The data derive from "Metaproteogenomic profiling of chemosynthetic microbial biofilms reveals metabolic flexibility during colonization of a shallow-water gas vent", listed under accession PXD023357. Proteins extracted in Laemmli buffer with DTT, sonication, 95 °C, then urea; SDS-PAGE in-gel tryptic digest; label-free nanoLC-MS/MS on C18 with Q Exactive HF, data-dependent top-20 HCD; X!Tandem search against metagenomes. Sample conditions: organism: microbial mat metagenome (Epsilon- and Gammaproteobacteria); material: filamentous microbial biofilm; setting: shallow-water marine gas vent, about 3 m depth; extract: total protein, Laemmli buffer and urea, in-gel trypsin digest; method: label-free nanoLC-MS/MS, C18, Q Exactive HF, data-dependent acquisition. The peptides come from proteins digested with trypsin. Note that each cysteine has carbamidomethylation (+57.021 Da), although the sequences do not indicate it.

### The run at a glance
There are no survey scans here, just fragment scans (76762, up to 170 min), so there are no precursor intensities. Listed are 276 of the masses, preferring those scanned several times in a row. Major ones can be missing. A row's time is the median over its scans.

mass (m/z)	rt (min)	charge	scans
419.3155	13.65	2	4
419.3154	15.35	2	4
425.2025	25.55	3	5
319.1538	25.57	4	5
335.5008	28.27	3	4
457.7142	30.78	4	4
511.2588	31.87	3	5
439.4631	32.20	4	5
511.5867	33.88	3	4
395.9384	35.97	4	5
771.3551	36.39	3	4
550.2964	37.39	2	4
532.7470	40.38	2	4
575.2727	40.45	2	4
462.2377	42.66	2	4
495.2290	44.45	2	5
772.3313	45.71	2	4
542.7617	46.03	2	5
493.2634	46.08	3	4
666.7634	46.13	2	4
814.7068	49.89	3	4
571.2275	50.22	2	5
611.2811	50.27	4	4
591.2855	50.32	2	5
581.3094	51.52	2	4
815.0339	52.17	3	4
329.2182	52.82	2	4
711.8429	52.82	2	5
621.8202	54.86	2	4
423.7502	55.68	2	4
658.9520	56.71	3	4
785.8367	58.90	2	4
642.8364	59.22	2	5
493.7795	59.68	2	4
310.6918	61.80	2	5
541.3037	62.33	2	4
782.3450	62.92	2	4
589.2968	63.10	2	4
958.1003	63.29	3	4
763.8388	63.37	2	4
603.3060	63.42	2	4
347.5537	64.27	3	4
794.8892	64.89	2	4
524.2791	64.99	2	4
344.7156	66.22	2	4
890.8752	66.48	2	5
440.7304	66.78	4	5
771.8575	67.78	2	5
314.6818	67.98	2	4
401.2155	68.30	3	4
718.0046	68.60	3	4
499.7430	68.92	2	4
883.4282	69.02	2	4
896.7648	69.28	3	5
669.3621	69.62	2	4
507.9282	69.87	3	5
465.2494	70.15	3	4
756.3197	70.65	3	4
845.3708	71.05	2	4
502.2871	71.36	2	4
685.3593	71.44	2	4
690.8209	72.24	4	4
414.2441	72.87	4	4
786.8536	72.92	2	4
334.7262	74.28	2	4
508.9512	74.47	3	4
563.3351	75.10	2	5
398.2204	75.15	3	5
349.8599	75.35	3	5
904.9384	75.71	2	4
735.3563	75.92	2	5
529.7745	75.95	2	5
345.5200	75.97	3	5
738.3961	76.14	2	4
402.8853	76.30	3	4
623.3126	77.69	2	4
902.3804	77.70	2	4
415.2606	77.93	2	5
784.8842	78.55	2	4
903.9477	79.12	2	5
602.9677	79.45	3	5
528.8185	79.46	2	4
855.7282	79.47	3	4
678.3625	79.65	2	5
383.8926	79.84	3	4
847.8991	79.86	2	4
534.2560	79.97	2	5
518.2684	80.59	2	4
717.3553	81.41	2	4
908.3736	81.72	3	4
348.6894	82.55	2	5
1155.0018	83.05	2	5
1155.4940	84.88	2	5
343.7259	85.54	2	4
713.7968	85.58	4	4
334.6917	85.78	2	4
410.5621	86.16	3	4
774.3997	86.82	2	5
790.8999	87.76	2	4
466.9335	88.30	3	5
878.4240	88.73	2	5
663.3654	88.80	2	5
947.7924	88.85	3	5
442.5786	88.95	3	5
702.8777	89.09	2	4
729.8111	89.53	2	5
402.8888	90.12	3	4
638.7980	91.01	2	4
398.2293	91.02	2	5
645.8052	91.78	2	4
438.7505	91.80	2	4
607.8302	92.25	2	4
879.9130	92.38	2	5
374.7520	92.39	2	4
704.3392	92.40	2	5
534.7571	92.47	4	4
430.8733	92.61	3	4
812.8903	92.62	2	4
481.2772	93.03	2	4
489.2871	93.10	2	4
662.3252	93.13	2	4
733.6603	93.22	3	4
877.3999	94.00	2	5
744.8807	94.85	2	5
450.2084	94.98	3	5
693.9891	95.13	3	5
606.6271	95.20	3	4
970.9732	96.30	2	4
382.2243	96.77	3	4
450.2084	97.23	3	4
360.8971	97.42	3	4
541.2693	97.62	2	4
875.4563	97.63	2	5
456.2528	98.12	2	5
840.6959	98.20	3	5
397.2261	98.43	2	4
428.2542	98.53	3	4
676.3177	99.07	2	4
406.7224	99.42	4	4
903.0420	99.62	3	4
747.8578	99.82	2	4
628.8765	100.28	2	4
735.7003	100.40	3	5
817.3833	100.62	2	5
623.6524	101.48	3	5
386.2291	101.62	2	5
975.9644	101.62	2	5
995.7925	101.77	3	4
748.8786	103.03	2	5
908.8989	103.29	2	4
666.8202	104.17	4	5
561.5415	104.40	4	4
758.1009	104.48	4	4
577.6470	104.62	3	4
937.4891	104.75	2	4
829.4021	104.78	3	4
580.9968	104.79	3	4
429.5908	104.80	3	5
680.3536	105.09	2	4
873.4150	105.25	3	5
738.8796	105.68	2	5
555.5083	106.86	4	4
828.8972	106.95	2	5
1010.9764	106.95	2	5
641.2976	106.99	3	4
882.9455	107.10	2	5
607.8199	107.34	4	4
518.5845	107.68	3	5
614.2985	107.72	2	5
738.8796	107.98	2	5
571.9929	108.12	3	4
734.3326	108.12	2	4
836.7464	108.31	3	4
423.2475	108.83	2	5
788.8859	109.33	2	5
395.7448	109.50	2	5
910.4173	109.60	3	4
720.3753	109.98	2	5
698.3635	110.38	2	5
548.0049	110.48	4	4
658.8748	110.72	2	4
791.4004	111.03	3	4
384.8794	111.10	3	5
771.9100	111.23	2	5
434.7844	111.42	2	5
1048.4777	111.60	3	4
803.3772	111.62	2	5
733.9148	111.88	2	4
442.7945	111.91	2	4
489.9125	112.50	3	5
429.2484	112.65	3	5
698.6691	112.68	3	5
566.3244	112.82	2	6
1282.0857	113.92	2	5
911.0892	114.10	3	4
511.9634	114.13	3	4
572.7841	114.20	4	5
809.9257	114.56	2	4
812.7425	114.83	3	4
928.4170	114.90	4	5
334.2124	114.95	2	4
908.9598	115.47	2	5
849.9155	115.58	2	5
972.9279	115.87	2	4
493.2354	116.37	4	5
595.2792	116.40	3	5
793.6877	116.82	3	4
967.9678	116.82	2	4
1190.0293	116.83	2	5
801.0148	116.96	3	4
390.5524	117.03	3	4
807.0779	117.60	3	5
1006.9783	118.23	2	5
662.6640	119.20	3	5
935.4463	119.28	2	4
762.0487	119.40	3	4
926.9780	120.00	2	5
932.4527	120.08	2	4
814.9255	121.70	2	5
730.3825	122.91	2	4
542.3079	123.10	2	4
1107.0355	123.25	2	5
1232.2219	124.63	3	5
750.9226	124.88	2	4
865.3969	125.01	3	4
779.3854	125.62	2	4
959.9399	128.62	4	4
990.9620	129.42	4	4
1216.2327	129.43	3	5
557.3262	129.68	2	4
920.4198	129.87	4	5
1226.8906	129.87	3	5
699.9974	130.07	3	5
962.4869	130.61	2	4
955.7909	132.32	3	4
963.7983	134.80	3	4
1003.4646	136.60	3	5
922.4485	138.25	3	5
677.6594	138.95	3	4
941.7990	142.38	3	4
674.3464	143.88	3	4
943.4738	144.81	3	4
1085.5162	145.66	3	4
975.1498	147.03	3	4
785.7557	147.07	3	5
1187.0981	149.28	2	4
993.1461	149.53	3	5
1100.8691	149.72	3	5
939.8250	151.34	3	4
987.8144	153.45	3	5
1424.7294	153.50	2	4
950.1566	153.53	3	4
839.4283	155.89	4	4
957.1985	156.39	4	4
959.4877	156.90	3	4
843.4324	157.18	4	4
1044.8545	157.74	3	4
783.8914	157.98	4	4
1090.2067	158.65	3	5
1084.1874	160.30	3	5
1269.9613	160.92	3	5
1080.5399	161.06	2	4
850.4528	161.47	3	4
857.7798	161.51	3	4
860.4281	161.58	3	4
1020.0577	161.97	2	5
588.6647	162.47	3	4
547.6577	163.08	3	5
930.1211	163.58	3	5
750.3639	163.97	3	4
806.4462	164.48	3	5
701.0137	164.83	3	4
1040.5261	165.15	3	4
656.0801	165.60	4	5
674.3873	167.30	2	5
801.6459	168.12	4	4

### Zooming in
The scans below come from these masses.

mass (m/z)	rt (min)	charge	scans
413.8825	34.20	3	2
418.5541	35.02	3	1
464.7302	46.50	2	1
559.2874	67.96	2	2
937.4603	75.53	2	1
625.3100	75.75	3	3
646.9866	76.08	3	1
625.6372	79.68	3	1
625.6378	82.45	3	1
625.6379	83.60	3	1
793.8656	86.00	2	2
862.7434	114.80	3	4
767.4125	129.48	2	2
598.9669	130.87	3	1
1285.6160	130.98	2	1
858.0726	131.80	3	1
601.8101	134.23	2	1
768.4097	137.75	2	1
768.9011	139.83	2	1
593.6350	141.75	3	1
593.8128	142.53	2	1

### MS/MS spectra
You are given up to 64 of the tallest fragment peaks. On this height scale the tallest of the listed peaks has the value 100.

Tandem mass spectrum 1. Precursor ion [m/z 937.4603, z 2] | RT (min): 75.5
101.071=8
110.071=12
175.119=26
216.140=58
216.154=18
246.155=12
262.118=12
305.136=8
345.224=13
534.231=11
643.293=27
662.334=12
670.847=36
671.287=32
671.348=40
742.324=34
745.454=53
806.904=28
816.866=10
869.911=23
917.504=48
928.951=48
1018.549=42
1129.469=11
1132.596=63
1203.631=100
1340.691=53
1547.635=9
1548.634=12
Possible peptides:
* FNSNAHANTGDSLSIVAR (confidence 0.99)
Interpreted peaks: 110.071 [imm H], 175.119 [y1], 246.155 [y2], 262.118 [b2], 345.224 [y3], 534.231 [b5], 643.293 [a6], 662.334 [y13-NH3++], 670.847 [y13++], 671.287 [b6], 671.348 [y13++ isotope], 742.324 [b7], 745.454 [y7], 806.904 [y16++], 917.504 [y9], 928.951 [precursor-NH3++], 1018.549 [y10], 1129.469 [b11], 1132.596 [y11], 1203.631 [y12], 1340.691 [y13]

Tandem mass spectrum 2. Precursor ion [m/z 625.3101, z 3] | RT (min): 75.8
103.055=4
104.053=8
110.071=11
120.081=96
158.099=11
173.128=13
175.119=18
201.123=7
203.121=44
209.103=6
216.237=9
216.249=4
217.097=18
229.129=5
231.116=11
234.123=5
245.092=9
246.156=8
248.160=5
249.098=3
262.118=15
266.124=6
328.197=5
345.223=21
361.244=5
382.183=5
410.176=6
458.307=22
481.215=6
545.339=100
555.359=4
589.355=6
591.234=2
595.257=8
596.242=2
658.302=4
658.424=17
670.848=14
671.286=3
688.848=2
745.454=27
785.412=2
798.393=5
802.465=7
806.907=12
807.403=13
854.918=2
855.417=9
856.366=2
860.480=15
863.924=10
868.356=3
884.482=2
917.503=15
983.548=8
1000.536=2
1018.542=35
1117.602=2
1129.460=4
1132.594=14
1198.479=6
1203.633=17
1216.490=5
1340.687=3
The same neutral mass as scan 1, at another charge and at about the same time. Recurring here: scan 1's y7, y9, y10, y11, y12, y13, y13++ and y16++.
Possible peptides:
* FNSNAHANTGDSLSIVAR (confidence 0.99)
Interpreted peaks: 110.071 [imm H], 120.081 [imm F], 173.128 [int. SL-CO], 175.119 [y1], 201.123 [int. SL], 209.103 [int. AH], 229.129 [y2-NH3], 234.123 [a2], 245.092 [b2-NH3], 246.156 [y2], 262.118 [b2], 328.197 [y3-NH3], 345.223 [y3], 410.176 [int. SNAH], 458.307 [y4], 545.339 [y5], 658.424 [y6], 670.848 [y13++], 671.286 [b6], 745.454 [y7], 798.393 [y16-NH3++], 806.907 [y16++], 807.403 [y16++ isotope], 854.918 [y17-H2O++], 855.417 [y17-NH3++], 856.366 [b8], 860.480 [y8], 863.924 [y17++], 917.503 [y9], 1000.536 [y10-H2O], 1018.542 [y10], 1129.460 [b11], 1132.594 [y11], 1198.479 [b12-H2O], 1203.633 [y12], 1216.490 [b12], 1340.687 [y13]

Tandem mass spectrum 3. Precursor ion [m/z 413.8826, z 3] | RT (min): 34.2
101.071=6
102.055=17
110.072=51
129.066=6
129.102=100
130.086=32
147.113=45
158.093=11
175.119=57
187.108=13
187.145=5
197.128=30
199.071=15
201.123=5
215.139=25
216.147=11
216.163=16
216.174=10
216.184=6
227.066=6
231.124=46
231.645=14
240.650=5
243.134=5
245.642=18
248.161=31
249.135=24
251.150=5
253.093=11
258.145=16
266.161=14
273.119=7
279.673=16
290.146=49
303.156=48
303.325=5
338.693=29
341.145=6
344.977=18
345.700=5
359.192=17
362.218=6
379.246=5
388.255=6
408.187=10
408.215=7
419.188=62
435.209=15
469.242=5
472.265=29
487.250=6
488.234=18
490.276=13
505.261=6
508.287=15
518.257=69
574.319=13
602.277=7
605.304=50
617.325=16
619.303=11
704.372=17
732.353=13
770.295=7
Possible peptides:
* EIKHDVVEDR (confidence 0.99)
Interpreted peaks: 102.055 [a1], 110.072 [imm H], 158.093 [y1-NH3], 175.119 [y1], 215.139 [a2], 243.134 [b2], 245.642 [b4-H2O++], 253.093 [int. HD], 266.161 [int. KH], 273.119 [y2-NH3], 290.146 [y2], 303.156 [b5-H2O++], 379.246 [int. IKH], 419.188 [y3], 435.209 [y7++], 490.276 [b4-H2O], 508.287 [b4], 518.257 [y4], 605.304 [b5-H2O], 617.325 [y5], 704.372 [b6-H2O], 732.353 [y6]

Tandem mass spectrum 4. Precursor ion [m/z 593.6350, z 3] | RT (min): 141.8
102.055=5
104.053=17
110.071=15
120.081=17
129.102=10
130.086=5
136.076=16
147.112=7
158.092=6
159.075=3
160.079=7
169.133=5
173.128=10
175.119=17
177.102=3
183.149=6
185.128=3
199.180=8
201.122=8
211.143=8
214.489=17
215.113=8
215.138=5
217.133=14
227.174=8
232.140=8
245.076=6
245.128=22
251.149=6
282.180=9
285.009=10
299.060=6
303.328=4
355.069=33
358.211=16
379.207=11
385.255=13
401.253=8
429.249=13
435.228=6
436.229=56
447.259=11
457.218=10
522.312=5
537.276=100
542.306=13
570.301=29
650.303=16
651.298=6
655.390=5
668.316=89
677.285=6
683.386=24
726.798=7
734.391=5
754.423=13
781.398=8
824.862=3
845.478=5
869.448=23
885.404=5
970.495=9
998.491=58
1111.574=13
Possible peptides:
* YGVHLIADEIMTGFGR (confidence 0.99)
Interpreted peaks: 102.055 [imm E], 104.053 [imm M], 110.071 [imm H], 120.081 [imm F], 136.076 [imm Y], 158.092 [y1-NH3], 159.075 [int. TG], 175.119 [y1], 185.128 [int. IA], 199.180 [int. LI-CO], 215.113 [y2-NH3], 227.174 [int. LI], 232.140 [y2], 245.076 [int. DE], 251.149 [int. HL], 379.207 [y3], 435.228 [b8++], 436.229 [y4], 457.218 [b4], 537.276 [y5], 542.306 [a5], 570.301 [b5], 650.303 [y6-H2O], 655.390 [a6], 668.316 [y6], 683.386 [b6], 754.423 [b7], 781.398 [y7], 869.448 [b8], 970.495 [a9], 998.491 [b9], 1111.574 [b10]

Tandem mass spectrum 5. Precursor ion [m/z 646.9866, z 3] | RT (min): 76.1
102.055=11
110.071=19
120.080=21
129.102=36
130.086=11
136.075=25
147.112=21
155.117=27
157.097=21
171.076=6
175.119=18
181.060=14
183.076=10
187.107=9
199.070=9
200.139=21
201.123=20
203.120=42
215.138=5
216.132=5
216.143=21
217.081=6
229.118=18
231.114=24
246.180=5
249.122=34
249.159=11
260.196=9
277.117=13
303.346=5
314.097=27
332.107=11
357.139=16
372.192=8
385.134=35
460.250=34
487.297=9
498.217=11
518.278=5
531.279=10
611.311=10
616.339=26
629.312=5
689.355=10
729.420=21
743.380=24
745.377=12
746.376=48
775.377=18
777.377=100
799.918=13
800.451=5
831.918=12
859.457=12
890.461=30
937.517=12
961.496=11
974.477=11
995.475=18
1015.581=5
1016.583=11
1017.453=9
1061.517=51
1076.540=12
Possible peptides:
* EFLAQEHM(ox)HALGVPTSR (confidence 0.98)
Interpreted peaks: 102.055 [a1], 110.071 [imm H], 120.080 [imm F], 175.119 [y1], 249.122 [a2], 277.117 [b2], 372.192 [b3-H2O], 460.250 [y4], 611.311 [y11++], 616.339 [y6], 729.420 [y7], 743.380 [y14-CH4SO++], 775.377 [y14++], 799.918 [y15-CH4SO++], 800.451 [y8], 831.918 [y15++], 937.517 [y9]
Apparently also in the isolation window: ESDAIMQEELK, charge 2, m/z 646.81; its peaks: 147.112 [y1], 217.081 [b2], 260.196 [y2], 332.107 [b3], 518.278 [y4], 777.377 [y6], 890.461 [y7], 961.496 [y8]

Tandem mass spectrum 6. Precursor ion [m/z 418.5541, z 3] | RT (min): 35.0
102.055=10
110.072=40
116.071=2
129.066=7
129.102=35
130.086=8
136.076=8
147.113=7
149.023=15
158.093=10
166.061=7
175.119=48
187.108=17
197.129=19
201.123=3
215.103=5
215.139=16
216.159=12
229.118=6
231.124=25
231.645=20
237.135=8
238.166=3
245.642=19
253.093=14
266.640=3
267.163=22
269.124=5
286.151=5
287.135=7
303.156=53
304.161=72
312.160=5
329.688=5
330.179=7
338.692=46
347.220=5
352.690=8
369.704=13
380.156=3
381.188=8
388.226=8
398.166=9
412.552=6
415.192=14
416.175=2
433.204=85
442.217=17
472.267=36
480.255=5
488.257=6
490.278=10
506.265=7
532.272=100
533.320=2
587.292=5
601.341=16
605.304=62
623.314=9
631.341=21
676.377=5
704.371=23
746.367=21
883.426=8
Possible peptides: no reliable match

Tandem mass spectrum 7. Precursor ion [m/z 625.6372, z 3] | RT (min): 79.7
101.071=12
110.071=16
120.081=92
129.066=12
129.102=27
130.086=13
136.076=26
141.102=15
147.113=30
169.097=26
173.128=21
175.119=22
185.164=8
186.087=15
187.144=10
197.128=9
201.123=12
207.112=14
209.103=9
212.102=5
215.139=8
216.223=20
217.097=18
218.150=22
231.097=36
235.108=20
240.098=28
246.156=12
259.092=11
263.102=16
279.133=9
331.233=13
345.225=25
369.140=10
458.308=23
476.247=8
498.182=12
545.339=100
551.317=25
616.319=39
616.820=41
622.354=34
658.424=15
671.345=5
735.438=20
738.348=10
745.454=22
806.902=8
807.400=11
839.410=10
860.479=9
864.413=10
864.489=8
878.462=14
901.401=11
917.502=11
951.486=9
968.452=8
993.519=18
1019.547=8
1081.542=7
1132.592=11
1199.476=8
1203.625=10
Compared with scan 2, this peptide measures about 0.98 Da heavier. Shared peaks include that scan's y5, y6, y7, y8, y9, y11, y12 and y16++. Shifted by that mass, divided by the ion's charge: scan 2's b2 to 263.102, y17++ to 864.413.
Possible peptides:
* FN(deam)SNAHANTGDSLSIVAR (confidence 0.98)
Interpreted peaks: 110.071 [imm H], 120.081 [imm F], 175.119 [y1], 235.108 [a2], 246.156 [y2], 263.102 [b2], 345.225 [y3], 458.308 [y4], 545.339 [y5], 658.424 [y6], 745.454 [y7], 806.902 [y16++], 807.400 [y16++ isotope], 860.479 [y8], 864.413 [y17++], 917.502 [y9], 1132.592 [y11], 1199.476 [b12-H2O], 1203.625 [y12]

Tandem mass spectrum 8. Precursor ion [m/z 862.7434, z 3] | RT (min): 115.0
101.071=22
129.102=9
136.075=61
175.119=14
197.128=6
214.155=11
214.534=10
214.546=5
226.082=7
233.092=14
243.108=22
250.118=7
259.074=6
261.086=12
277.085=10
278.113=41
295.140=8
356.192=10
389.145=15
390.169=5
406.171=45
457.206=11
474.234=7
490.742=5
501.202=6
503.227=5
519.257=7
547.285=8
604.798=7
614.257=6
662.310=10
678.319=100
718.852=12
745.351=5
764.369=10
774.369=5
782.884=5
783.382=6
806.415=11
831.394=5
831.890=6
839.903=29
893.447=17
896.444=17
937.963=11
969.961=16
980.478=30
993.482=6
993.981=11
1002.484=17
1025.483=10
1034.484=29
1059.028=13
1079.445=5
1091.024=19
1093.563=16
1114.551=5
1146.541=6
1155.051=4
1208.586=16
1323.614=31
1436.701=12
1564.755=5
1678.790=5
Possible peptides: none found

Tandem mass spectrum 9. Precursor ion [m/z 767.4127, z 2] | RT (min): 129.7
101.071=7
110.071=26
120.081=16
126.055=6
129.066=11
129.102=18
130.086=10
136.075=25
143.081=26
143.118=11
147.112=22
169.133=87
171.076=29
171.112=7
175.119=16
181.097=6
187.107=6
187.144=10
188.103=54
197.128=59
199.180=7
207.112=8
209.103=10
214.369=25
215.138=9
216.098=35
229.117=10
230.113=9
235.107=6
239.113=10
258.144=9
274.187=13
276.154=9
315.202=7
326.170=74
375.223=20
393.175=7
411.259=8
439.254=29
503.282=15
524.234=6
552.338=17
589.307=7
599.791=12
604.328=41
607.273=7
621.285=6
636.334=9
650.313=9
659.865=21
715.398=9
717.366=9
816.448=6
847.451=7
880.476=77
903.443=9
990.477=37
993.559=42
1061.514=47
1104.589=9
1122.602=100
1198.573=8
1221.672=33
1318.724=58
Possible peptides:
* NTPVEILYTQVEK (confidence 0.99)
Interpreted peaks: 101.071 [imm Q], 129.102 [y1-H2O], 130.086 [y1-NH3], 136.075 [imm Y], 147.112 [y1], 169.133 [int. PV-CO], 188.103 [a2], 197.128 [int. PV], 216.098 [b2], 229.117 [int. VE], 230.113 [int. TQ], 258.144 [y2-H2O], 276.154 [y2], 326.170 [int. PVE], 375.223 [y3], 393.175 [int. YTQ], 439.254 [int. PVEI], 503.282 [y4], 524.234 [b5-NH3], 552.338 [int. PVEIL], 604.328 [y5], 636.334 [b6-H2O], 659.865 [y11++], 715.398 [int. PVEILY], 880.476 [y7], 993.559 [y8], 1104.589 [y9-H2O], 1122.602 [y9], 1221.672 [y10], 1318.724 [y11]

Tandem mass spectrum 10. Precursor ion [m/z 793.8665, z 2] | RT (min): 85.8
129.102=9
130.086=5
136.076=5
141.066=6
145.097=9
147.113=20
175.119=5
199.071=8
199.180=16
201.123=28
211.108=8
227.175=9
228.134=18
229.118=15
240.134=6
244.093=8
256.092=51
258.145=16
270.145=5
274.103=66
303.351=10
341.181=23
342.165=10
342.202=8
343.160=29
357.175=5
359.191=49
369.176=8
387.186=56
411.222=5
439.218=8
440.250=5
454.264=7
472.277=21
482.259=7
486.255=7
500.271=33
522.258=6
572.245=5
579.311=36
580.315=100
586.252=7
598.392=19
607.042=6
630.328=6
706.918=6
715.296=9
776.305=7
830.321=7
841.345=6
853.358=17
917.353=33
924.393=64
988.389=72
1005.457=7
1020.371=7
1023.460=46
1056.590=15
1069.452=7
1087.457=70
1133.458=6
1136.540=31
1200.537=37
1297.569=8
Possible peptides:
* GTEVLVASDEM(ox)YEK (confidence 0.98)
Interpreted peaks: 129.102 [y1-H2O], 130.086 [y1-NH3], 136.076 [imm Y], 141.066 [b2-H2O], 147.113 [y1], 256.092 [int. ASD-H2O], 258.145 [y2-H2O], 274.103 [int. ASD], 342.202 [int. EVL], 359.191 [a4], 369.176 [b4-H2O], 387.186 [b4], 439.218 [y3], 472.277 [a5], 482.259 [b5-H2O], 500.271 [b5], 522.258 [y4-CH4SO], 586.252 [y4], 715.296 [y5], 830.321 [y6], 853.358 [y7-CH4SO], 917.353 [y7], 924.393 [y8-CH4SO], 988.389 [y8], 1023.460 [y9-CH4SO], 1069.452 [y9-H2O], 1087.457 [y9], 1136.540 [y10-CH4SO], 1200.537 [y10]

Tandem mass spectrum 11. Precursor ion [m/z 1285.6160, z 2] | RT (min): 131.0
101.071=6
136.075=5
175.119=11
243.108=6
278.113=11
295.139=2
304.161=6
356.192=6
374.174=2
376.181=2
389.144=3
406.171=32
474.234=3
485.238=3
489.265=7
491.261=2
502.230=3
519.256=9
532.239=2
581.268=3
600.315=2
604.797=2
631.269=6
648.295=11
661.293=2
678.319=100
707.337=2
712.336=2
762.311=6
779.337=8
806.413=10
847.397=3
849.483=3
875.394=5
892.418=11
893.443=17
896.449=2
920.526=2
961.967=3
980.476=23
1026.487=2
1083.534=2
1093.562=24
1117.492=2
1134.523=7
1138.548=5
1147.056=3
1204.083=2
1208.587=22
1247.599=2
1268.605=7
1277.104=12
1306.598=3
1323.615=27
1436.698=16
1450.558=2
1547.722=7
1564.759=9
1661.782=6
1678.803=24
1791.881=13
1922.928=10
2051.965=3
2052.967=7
Possible peptides: unassigned

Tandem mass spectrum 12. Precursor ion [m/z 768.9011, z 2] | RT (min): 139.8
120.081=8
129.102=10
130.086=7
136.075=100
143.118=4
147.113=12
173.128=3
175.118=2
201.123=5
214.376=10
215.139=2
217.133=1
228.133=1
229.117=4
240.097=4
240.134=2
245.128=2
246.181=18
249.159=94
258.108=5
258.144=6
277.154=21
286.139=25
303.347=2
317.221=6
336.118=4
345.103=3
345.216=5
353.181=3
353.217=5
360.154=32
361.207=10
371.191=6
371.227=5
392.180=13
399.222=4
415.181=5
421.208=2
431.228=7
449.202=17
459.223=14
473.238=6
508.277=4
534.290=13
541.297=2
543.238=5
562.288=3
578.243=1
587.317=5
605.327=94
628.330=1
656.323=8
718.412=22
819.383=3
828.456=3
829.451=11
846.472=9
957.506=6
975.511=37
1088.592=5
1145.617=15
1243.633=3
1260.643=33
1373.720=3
Possible peptides:
* YLN(deam)GIEQLPFDVK (confidence 0.99)
Interpreted peaks: 120.081 [imm F], 129.102 [y1-H2O], 130.086 [y1-NH3], 136.075 [imm Y], 147.113 [y1], 201.123 [int. LN(deam)-CO], 217.133 [int. PF-CO], 229.117 [int. LN(deam)], 240.097 [int. EQ-H2O], 245.128 [int. PF], 246.181 [y2], 249.159 [a2], 258.108 [int. EQ], 277.154 [b2], 286.139 [int. LN(deam)G], 353.181 [int. IEQ-H2O], 360.154 [int. PFD], 361.207 [y3], 371.191 [int. IEQ], 392.180 [b3], 399.222 [int. LN(deam)GI], 415.181 [int. N(deam)GIE], 421.208 [a4], 449.202 [b4], 459.223 [int. PFDV], 473.238 [int. LPFD], 508.277 [y4], 534.290 [a5], 562.288 [b5], 587.317 [y5-H2O], 605.327 [y5], 718.412 [y6], 819.383 [b7], 828.456 [y7-H2O], 846.472 [y7], 957.506 [y8-H2O], 975.511 [y8], 1088.592 [y9], 1145.617 [y10], 1260.643 [y11], 1373.720 [y12]

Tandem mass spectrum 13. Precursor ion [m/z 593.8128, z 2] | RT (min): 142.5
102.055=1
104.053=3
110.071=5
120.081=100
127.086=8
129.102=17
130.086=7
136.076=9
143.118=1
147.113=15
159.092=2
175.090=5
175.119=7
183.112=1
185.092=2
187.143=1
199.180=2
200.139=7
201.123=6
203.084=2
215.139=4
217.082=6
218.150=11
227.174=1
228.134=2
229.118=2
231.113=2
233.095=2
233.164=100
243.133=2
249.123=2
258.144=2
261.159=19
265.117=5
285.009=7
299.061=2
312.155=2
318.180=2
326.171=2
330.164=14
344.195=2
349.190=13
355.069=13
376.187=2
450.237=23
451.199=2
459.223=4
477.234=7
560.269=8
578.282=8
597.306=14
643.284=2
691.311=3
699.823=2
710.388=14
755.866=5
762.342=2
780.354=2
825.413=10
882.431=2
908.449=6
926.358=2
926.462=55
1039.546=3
Possible peptides:
* FITDLFTMAK (confidence 0.99)
Interpreted peaks: 104.053 [imm M], 120.081 [imm F], 129.102 [y1-H2O], 130.086 [y1-NH3], 147.113 [y1], 175.090 [int. MA-CO], 187.143 [int. IT-CO], 200.139 [y2-H2O], 201.123 [y2-NH3], 203.084 [int. MA], 215.139 [int. IT], 217.082 [int. TD], 218.150 [y2], 229.118 [int. DL], 231.113 [int. FT-H2O], 233.095 [int. TM], 233.164 [a2], 249.123 [int. FT], 261.159 [b2], 312.155 [int. ITD-H2O], 330.164 [int. ITD], 344.195 [b3-H2O], 349.190 [y3], 376.187 [int. DLF], 450.237 [y4], 451.199 [int. FTMA], 459.223 [b4-H2O], 477.234 [b4], 597.306 [y5], 710.388 [y6], 825.413 [y7], 908.449 [y8-H2O], 926.462 [y8], 1039.546 [y9]

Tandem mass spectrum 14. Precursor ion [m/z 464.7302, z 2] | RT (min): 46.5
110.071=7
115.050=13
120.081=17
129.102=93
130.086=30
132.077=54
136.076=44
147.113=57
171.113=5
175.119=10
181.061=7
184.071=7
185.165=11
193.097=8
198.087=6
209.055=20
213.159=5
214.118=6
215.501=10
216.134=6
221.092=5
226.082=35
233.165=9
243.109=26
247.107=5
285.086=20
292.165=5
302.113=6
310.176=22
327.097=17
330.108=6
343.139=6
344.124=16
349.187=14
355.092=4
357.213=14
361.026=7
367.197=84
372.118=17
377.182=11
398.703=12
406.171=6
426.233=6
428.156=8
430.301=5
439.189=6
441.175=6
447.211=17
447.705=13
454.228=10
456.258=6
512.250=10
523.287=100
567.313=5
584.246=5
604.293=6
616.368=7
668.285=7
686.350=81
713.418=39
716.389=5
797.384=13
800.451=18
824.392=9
Possible peptides:
* NQYGVGYK (confidence 0.85)
Interpreted peaks: 129.102 [y1-H2O], 130.086 [y1-NH3], 136.076 [imm Y], 147.113 [y1], 193.097 [int. YG-CO], 214.118 [int. GVG], 221.092 [int. YG], 226.082 [b2-NH3], 243.109 [b2], 292.165 [y2-H2O], 310.176 [y2], 349.187 [y3-H2O], 367.197 [y3], 377.182 [int. YGVG], 406.171 [b3], 523.287 [y5], 686.350 [y6], 797.384 [y7-NH3]

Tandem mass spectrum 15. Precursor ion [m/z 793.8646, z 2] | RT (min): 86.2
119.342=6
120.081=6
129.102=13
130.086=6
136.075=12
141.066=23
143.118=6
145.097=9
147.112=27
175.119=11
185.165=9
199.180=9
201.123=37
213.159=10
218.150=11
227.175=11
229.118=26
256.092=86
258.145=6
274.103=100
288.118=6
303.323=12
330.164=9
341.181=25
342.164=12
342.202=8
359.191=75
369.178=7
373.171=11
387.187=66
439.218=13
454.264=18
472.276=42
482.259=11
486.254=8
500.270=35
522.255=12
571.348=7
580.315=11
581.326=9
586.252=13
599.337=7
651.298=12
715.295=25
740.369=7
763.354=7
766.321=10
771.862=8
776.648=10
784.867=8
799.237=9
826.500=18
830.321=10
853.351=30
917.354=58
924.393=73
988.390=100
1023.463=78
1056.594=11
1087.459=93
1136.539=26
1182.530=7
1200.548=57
The same precursor as scan 10 and at about the same time. The peaks in common include scan 10's y3, y4, y5, y6, y7, y8, y9 and y10.
Possible peptides:
* GTEVLVASDEM(ox)YEK (confidence 0.99)
Interpreted peaks: 129.102 [y1-H2O], 130.086 [y1-NH3], 136.075 [imm Y], 141.066 [b2-H2O], 147.112 [y1], 185.165 [int. VL-CO], 201.123 [int. EV-CO], 213.159 [int. VL], 229.118 [int. EV], 256.092 [int. ASD-H2O], 258.145 [y2-H2O], 274.103 [int. ASD], 288.118 [b3], 330.164 [int. TEV], 342.202 [int. EVL], 359.191 [a4], 369.178 [b4-H2O], 373.171 [int. VASD], 387.187 [b4], 439.218 [y3], 472.276 [a5], 482.259 [b5-H2O], 500.270 [b5], 522.255 [y4-CH4SO], 571.348 [a6], 581.326 [b6-H2O], 586.252 [y4], 599.337 [b6], 651.298 [y5-CH4SO], 715.295 [y5], 766.321 [y6-CH4SO], 830.321 [y6], 853.351 [y7-CH4SO], 917.354 [y7], 924.393 [y8-CH4SO], 988.390 [y8], 1023.463 [y9-CH4SO], 1087.459 [y9], 1136.539 [y10-CH4SO], 1182.530 [y10-H2O], 1200.548 [y10]

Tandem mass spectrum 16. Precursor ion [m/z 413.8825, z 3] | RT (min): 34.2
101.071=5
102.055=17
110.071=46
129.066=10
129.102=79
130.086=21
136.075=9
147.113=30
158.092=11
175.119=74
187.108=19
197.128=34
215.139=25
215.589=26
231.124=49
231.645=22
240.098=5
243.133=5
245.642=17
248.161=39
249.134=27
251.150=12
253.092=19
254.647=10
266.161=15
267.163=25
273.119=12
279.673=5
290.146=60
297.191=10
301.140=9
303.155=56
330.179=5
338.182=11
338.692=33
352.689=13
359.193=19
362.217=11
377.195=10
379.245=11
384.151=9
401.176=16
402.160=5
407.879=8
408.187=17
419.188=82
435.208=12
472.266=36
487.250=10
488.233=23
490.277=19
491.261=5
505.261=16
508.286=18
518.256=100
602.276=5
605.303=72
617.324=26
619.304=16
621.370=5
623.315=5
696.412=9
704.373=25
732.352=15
The same precursor as scan 3 and at about the same time. Shared peaks include scan 3's b4, y1, y2, y3, y4, y5, y6 and y7++.
Possible peptides:
* EIKHDVVEDR (confidence 0.99)
Interpreted peaks: 102.055 [a1], 110.071 [imm H], 158.092 [y1-NH3], 175.119 [y1], 215.139 [a2], 243.133 [b2], 245.642 [b4-H2O++], 253.092 [int. HD], 254.647 [b4++], 266.161 [int. KH], 273.119 [y2-NH3], 290.146 [y2], 303.155 [b5-H2O++], 352.689 [b6-H2O++], 379.245 [int. IKH], 401.176 [y3-H2O], 402.160 [y3-NH3], 407.879 [precursor-H2O+++], 419.188 [y3], 435.208 [y7++], 490.277 [b4-H2O], 491.261 [b4-NH3], 508.286 [b4], 518.256 [y4], 605.303 [b5-H2O], 617.324 [y5], 623.315 [b5], 704.373 [b6-H2O], 732.352 [y6]

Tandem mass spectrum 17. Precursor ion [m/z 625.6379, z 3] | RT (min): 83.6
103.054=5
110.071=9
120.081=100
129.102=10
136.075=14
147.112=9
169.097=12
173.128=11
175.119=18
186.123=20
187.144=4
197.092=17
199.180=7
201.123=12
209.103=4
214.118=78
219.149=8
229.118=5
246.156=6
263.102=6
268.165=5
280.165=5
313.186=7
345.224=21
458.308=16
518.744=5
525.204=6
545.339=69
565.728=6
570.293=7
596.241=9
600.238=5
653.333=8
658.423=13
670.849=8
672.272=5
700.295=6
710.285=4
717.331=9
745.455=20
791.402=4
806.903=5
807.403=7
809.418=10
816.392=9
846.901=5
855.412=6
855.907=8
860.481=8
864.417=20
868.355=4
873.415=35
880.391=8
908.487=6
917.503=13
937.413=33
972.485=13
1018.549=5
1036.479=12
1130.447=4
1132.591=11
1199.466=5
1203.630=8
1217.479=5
Same precursor as scan 7, but 4 min later. Recurring here: that scan's y6, y7, y8, y9, y11, y12, y16++ and y17++.
Possible peptides:
* FN(deam)SNAHANTGDSLSIVAR (confidence 0.98)
Interpreted peaks: 110.071 [imm H], 120.081 [imm F], 173.128 [int. SL-CO], 175.119 [y1], 201.123 [int. SL], 209.103 [int. AH], 246.156 [y2], 263.102 [b2], 345.224 [y3], 458.308 [y4], 545.339 [y5], 565.728 [b11++], 600.238 [b12-H2O++], 658.423 [y6], 670.849 [y13++], 672.272 [b6], 700.295 [b14-H2O++], 745.455 [y7], 806.903 [y16++], 807.403 [y16++ isotope], 855.412 [y17-H2O++], 855.907 [y17-NH3++], 860.481 [y8], 864.417 [y17++], 917.503 [y9], 1018.549 [y10], 1130.447 [b11], 1132.591 [y11], 1199.466 [b12-H2O], 1203.630 [y12], 1217.479 [b12]

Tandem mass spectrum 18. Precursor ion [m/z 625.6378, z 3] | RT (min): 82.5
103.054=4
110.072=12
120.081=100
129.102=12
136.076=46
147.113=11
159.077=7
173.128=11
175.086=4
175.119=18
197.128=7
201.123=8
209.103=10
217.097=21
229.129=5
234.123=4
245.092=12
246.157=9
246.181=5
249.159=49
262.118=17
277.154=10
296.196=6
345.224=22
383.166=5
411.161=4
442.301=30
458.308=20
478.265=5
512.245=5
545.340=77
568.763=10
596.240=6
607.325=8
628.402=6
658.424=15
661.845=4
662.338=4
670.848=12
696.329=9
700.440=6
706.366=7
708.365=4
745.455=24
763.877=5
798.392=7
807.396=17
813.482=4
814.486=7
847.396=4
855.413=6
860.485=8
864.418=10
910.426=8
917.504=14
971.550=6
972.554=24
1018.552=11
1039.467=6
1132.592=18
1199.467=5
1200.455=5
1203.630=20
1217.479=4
The same precursor as scan 17. A modification may sit on another residue here, which would move the fragments between the two sites. The peaks in common include that scan's y7, y8, y9, y10, y11, y12, y13++ and y17++.
Possible peptides:
* FNSN(deam)AHANTGDSLSIVAR (confidence 0.99)
Interpreted peaks: 110.072 [imm H], 120.081 [imm F], 159.077 [int. TG], 173.128 [int. SL-CO], 175.119 [y1], 201.123 [int. SL], 209.103 [int. AH], 229.129 [y2-NH3], 234.123 [a2], 245.092 [b2-NH3], 246.157 [y2], 262.118 [b2], 345.224 [y3], 411.161 [int. SN(deam)AH], 458.308 [y4], 545.340 [y5], 658.424 [y6], 661.845 [y13-H2O++], 662.338 [y13-NH3++], 670.848 [y13++], 706.366 [y14++], 745.455 [y7], 763.877 [y15++], 798.392 [y16-H2O++], 807.396 [y16++], 855.413 [y17-H2O++], 860.485 [y8], 864.418 [y17++], 917.504 [y9], 1018.552 [y10], 1132.592 [y11], 1199.467 [b12-H2O], 1200.455 [b12-NH3], 1203.630 [y12], 1217.479 [b12]

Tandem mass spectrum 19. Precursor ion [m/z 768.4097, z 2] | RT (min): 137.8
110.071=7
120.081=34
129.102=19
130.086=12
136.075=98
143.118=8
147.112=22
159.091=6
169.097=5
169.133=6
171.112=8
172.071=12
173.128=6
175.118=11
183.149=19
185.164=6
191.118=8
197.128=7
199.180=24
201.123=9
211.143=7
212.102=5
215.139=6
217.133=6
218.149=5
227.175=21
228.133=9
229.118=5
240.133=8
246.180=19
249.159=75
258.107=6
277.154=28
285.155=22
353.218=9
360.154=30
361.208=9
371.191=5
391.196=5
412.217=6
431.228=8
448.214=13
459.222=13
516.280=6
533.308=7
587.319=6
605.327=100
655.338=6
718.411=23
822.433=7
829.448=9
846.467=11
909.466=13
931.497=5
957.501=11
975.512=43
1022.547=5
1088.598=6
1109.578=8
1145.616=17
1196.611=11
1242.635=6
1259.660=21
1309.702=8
Relative to scan 12, this peptide measures about 0.98 Da lighter. Recurring here: scan 12's y2, y3, y5, y6, y7, y8, y9 and y10. Shifted by that mass: that scan's b3 to 391.196, b4 to 448.214, y11 to 1259.660.
Possible peptides:
* YLNGIEQLPFDVK (confidence 0.99)
Interpreted peaks: 120.081 [imm F], 129.102 [y1-H2O], 130.086 [y1-NH3], 136.075 [imm Y], 143.118 [int. GI-CO], 147.112 [y1], 171.112 [int. GI], 172.071 [int. NG], 183.149 [int. LP-CO], 211.143 [int. LP], 228.133 [int. LN], 246.180 [y2], 249.159 [a2], 258.107 [int. EQ], 277.154 [b2], 285.155 [int. LNG], 360.154 [int. PFD], 361.208 [y3], 371.191 [int. IEQ], 391.196 [b3], 448.214 [b4], 459.222 [int. PFDV], 587.319 [y5-H2O], 605.327 [y5], 718.411 [y6], 829.448 [y7-NH3], 846.467 [y7], 957.501 [y8-H2O], 975.512 [y8], 1088.598 [y9], 1145.616 [y10], 1242.635 [y11-NH3], 1259.660 [y11]

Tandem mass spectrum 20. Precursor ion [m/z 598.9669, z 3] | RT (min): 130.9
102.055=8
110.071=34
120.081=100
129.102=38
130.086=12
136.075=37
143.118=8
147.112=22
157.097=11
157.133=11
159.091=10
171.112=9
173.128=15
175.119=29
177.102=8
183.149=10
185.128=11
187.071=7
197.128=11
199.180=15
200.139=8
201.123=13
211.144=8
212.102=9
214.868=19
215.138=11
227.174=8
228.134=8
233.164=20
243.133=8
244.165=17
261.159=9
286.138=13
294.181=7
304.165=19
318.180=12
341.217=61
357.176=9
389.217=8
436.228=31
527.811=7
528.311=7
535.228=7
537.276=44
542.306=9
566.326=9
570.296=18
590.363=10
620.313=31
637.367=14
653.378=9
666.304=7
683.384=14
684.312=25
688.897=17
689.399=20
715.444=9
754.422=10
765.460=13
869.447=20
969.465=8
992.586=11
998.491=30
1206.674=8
Relative to scan 4, the neutral mass is about 16.00 Da heavier. Shared peaks include scan 4's b5, b6, b7, b8, b9, y1, y4 and y5. Shifted by that mass: scan 4's y6 to 684.312.
Possible peptides:
* YGVHLIADEIM(ox)TGFGR (confidence 0.99)
Interpreted peaks: 102.055 [imm E], 110.071 [imm H], 120.081 [imm F], 136.075 [imm Y], 175.119 [y1], 436.228 [y4], 537.276 [y5], 542.306 [a5], 570.296 [b5], 620.313 [y6-CH4SO], 666.304 [y6-H2O], 683.384 [b6], 684.312 [y6], 754.422 [b7], 869.447 [b8], 998.491 [b9]

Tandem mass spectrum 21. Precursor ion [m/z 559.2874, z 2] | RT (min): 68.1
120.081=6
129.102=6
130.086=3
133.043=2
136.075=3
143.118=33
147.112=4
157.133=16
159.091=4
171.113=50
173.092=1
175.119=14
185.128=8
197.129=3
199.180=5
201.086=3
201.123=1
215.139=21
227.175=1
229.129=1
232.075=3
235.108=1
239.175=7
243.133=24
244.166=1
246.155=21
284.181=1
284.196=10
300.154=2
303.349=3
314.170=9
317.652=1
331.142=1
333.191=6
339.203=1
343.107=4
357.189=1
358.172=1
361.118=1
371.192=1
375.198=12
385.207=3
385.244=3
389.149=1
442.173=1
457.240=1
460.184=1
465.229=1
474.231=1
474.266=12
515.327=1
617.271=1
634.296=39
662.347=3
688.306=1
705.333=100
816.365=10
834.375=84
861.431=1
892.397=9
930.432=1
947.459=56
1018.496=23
Possible peptides:
* VALEACVEAR (confidence 0.99)
Interpreted peaks: 133.043 [imm C(cam)], 143.118 [a2], 157.133 [int. AL-CO], 171.113 [b2], 173.092 [int. EA-CO], 175.119 [y1], 185.128 [int. AL], 201.086 [int. EA], 215.139 [int. LE-CO], 229.129 [y2-NH3], 232.075 [int. AC], 243.133 [int. LE], 246.155 [y2], 284.196 [b3], 300.154 [int. VEA], 314.170 [int. ALE], 317.652 [y5++], 331.142 [int. ACV], 343.107 [int. EAC-H2O], 357.189 [y3-H2O], 358.172 [y3-NH3], 361.118 [int. EAC], 375.198 [y3], 385.207 [int. ALEA], 389.149 [int. CVE], 457.240 [y4-NH3], 460.184 [int. EACV], 465.229 [y8-H2O++], 474.231 [y8++], 474.266 [y4], 617.271 [y5-NH3], 634.296 [y5], 688.306 [y6-NH3], 705.333 [y6], 816.365 [y7-H2O], 834.375 [y7], 930.432 [y8-NH3], 947.459 [y8], 1018.496 [y9]

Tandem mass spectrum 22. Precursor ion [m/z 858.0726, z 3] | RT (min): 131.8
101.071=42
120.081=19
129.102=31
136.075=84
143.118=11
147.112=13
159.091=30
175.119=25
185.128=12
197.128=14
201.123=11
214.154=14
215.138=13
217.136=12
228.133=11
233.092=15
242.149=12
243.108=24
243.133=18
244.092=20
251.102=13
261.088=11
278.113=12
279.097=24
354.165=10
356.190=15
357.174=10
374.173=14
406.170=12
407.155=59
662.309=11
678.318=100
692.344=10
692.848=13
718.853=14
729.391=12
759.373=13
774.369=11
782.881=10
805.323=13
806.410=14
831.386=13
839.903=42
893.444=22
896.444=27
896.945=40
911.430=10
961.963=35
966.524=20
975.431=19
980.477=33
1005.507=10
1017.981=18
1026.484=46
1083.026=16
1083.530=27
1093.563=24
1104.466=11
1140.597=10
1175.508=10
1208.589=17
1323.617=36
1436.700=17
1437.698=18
Possible peptides:
* YNQVEM(ox)LNQIDDLSSKPNYER (confidence 0.99)
Interpreted peaks: 101.071 [imm Q], 136.075 [imm Y], 175.119 [y1], 261.088 [b2-NH3], 278.113 [b2], 356.190 [int. LNQ], 357.174 [int. QVE], 406.170 [b3], 407.155 [int. NYE], 662.309 [y11++], 678.318 [y5], 718.853 [y12++], 774.369 [y13-NH3++], 782.881 [y13++], 806.410 [y6], 831.386 [y14-NH3++], 839.903 [y14++], 893.444 [y7], 896.444 [y15++], 896.945 [y15++ isotope], 980.477 [y8], 1093.563 [y9], 1208.589 [y10], 1323.617 [y11], 1436.700 [y12], 1437.698 [y12 isotope]

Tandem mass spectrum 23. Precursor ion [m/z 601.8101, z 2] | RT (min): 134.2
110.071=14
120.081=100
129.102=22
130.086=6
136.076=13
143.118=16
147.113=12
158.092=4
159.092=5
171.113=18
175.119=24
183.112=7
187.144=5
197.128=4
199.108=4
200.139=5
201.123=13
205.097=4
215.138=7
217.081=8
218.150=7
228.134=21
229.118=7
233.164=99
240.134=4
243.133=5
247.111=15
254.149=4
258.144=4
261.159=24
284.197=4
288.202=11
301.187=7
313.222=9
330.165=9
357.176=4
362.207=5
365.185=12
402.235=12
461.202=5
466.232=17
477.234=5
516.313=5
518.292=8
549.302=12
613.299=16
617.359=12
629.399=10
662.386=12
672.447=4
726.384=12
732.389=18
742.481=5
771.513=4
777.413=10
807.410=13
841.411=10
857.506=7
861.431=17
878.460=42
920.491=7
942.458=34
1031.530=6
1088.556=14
Compared with scan 13, the neutral mass is about 15.99 Da heavier. Shared peaks include that scan's b2, b4, y1 and y2. Shifted by that mass: scan 13's y3 to 365.185, y4 to 466.232, y5 to 613.299, y6 to 726.384, y7 to 841.411.
Possible peptides:
* FITDLFTM(ox)AK (confidence 0.99)
Interpreted peaks: 120.081 [imm F], 129.102 [y1-H2O], 130.086 [y1-NH3], 147.113 [y1], 187.144 [int. IT-CO], 197.128 [int. IT-H2O], 200.139 [y2-H2O], 201.123 [y2-NH3], 215.138 [int. IT], 217.081 [int. TD], 218.150 [y2], 229.118 [int. DL], 233.164 [a2], 261.159 [b2], 301.187 [y3-CH4SO], 330.165 [int. ITD], 362.207 [b3], 365.185 [y3], 402.235 [y4-CH4SO], 466.232 [y4], 477.234 [b4], 549.302 [y5-CH4SO], 613.299 [y5], 662.386 [y6-CH4SO], 726.384 [y6], 777.413 [y7-CH4SO], 841.411 [y7], 878.460 [y8-CH4SO], 942.458 [y8]

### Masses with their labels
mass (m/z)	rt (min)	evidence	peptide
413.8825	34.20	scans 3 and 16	EIKHDVVEDR
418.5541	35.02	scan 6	unknown
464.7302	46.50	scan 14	NQYGVGYK
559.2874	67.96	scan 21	VALEACVEAR
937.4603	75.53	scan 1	FNSNAHANTGDSLSIVAR
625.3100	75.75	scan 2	FNSNAHANTGDSLSIVAR
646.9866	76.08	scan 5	EFLAQEHM(ox)HALGVPTSR
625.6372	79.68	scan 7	FN(deam)SNAHANTGDSLSIVAR
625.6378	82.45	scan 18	FNSN(deam)AHANTGDSLSIVAR
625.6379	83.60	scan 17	FN(deam)SNAHANTGDSLSIVAR
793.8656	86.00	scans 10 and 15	GTEVLVASDEM(ox)YEK
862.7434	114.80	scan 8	unknown
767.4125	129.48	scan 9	NTPVEILYTQVEK
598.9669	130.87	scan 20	YGVHLIADEIM(ox)TGFGR
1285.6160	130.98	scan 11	unknown
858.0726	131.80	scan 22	YNQVEM(ox)LNQIDDLSSKPNYER
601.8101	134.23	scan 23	FITDLFTM(ox)AK
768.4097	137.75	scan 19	YLNGIEQLPFDVK
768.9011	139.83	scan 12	YLN(deam)GIEQLPFDVK
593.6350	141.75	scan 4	YGVHLIADEIMTGFGR
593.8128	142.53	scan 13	FITDLFTMAK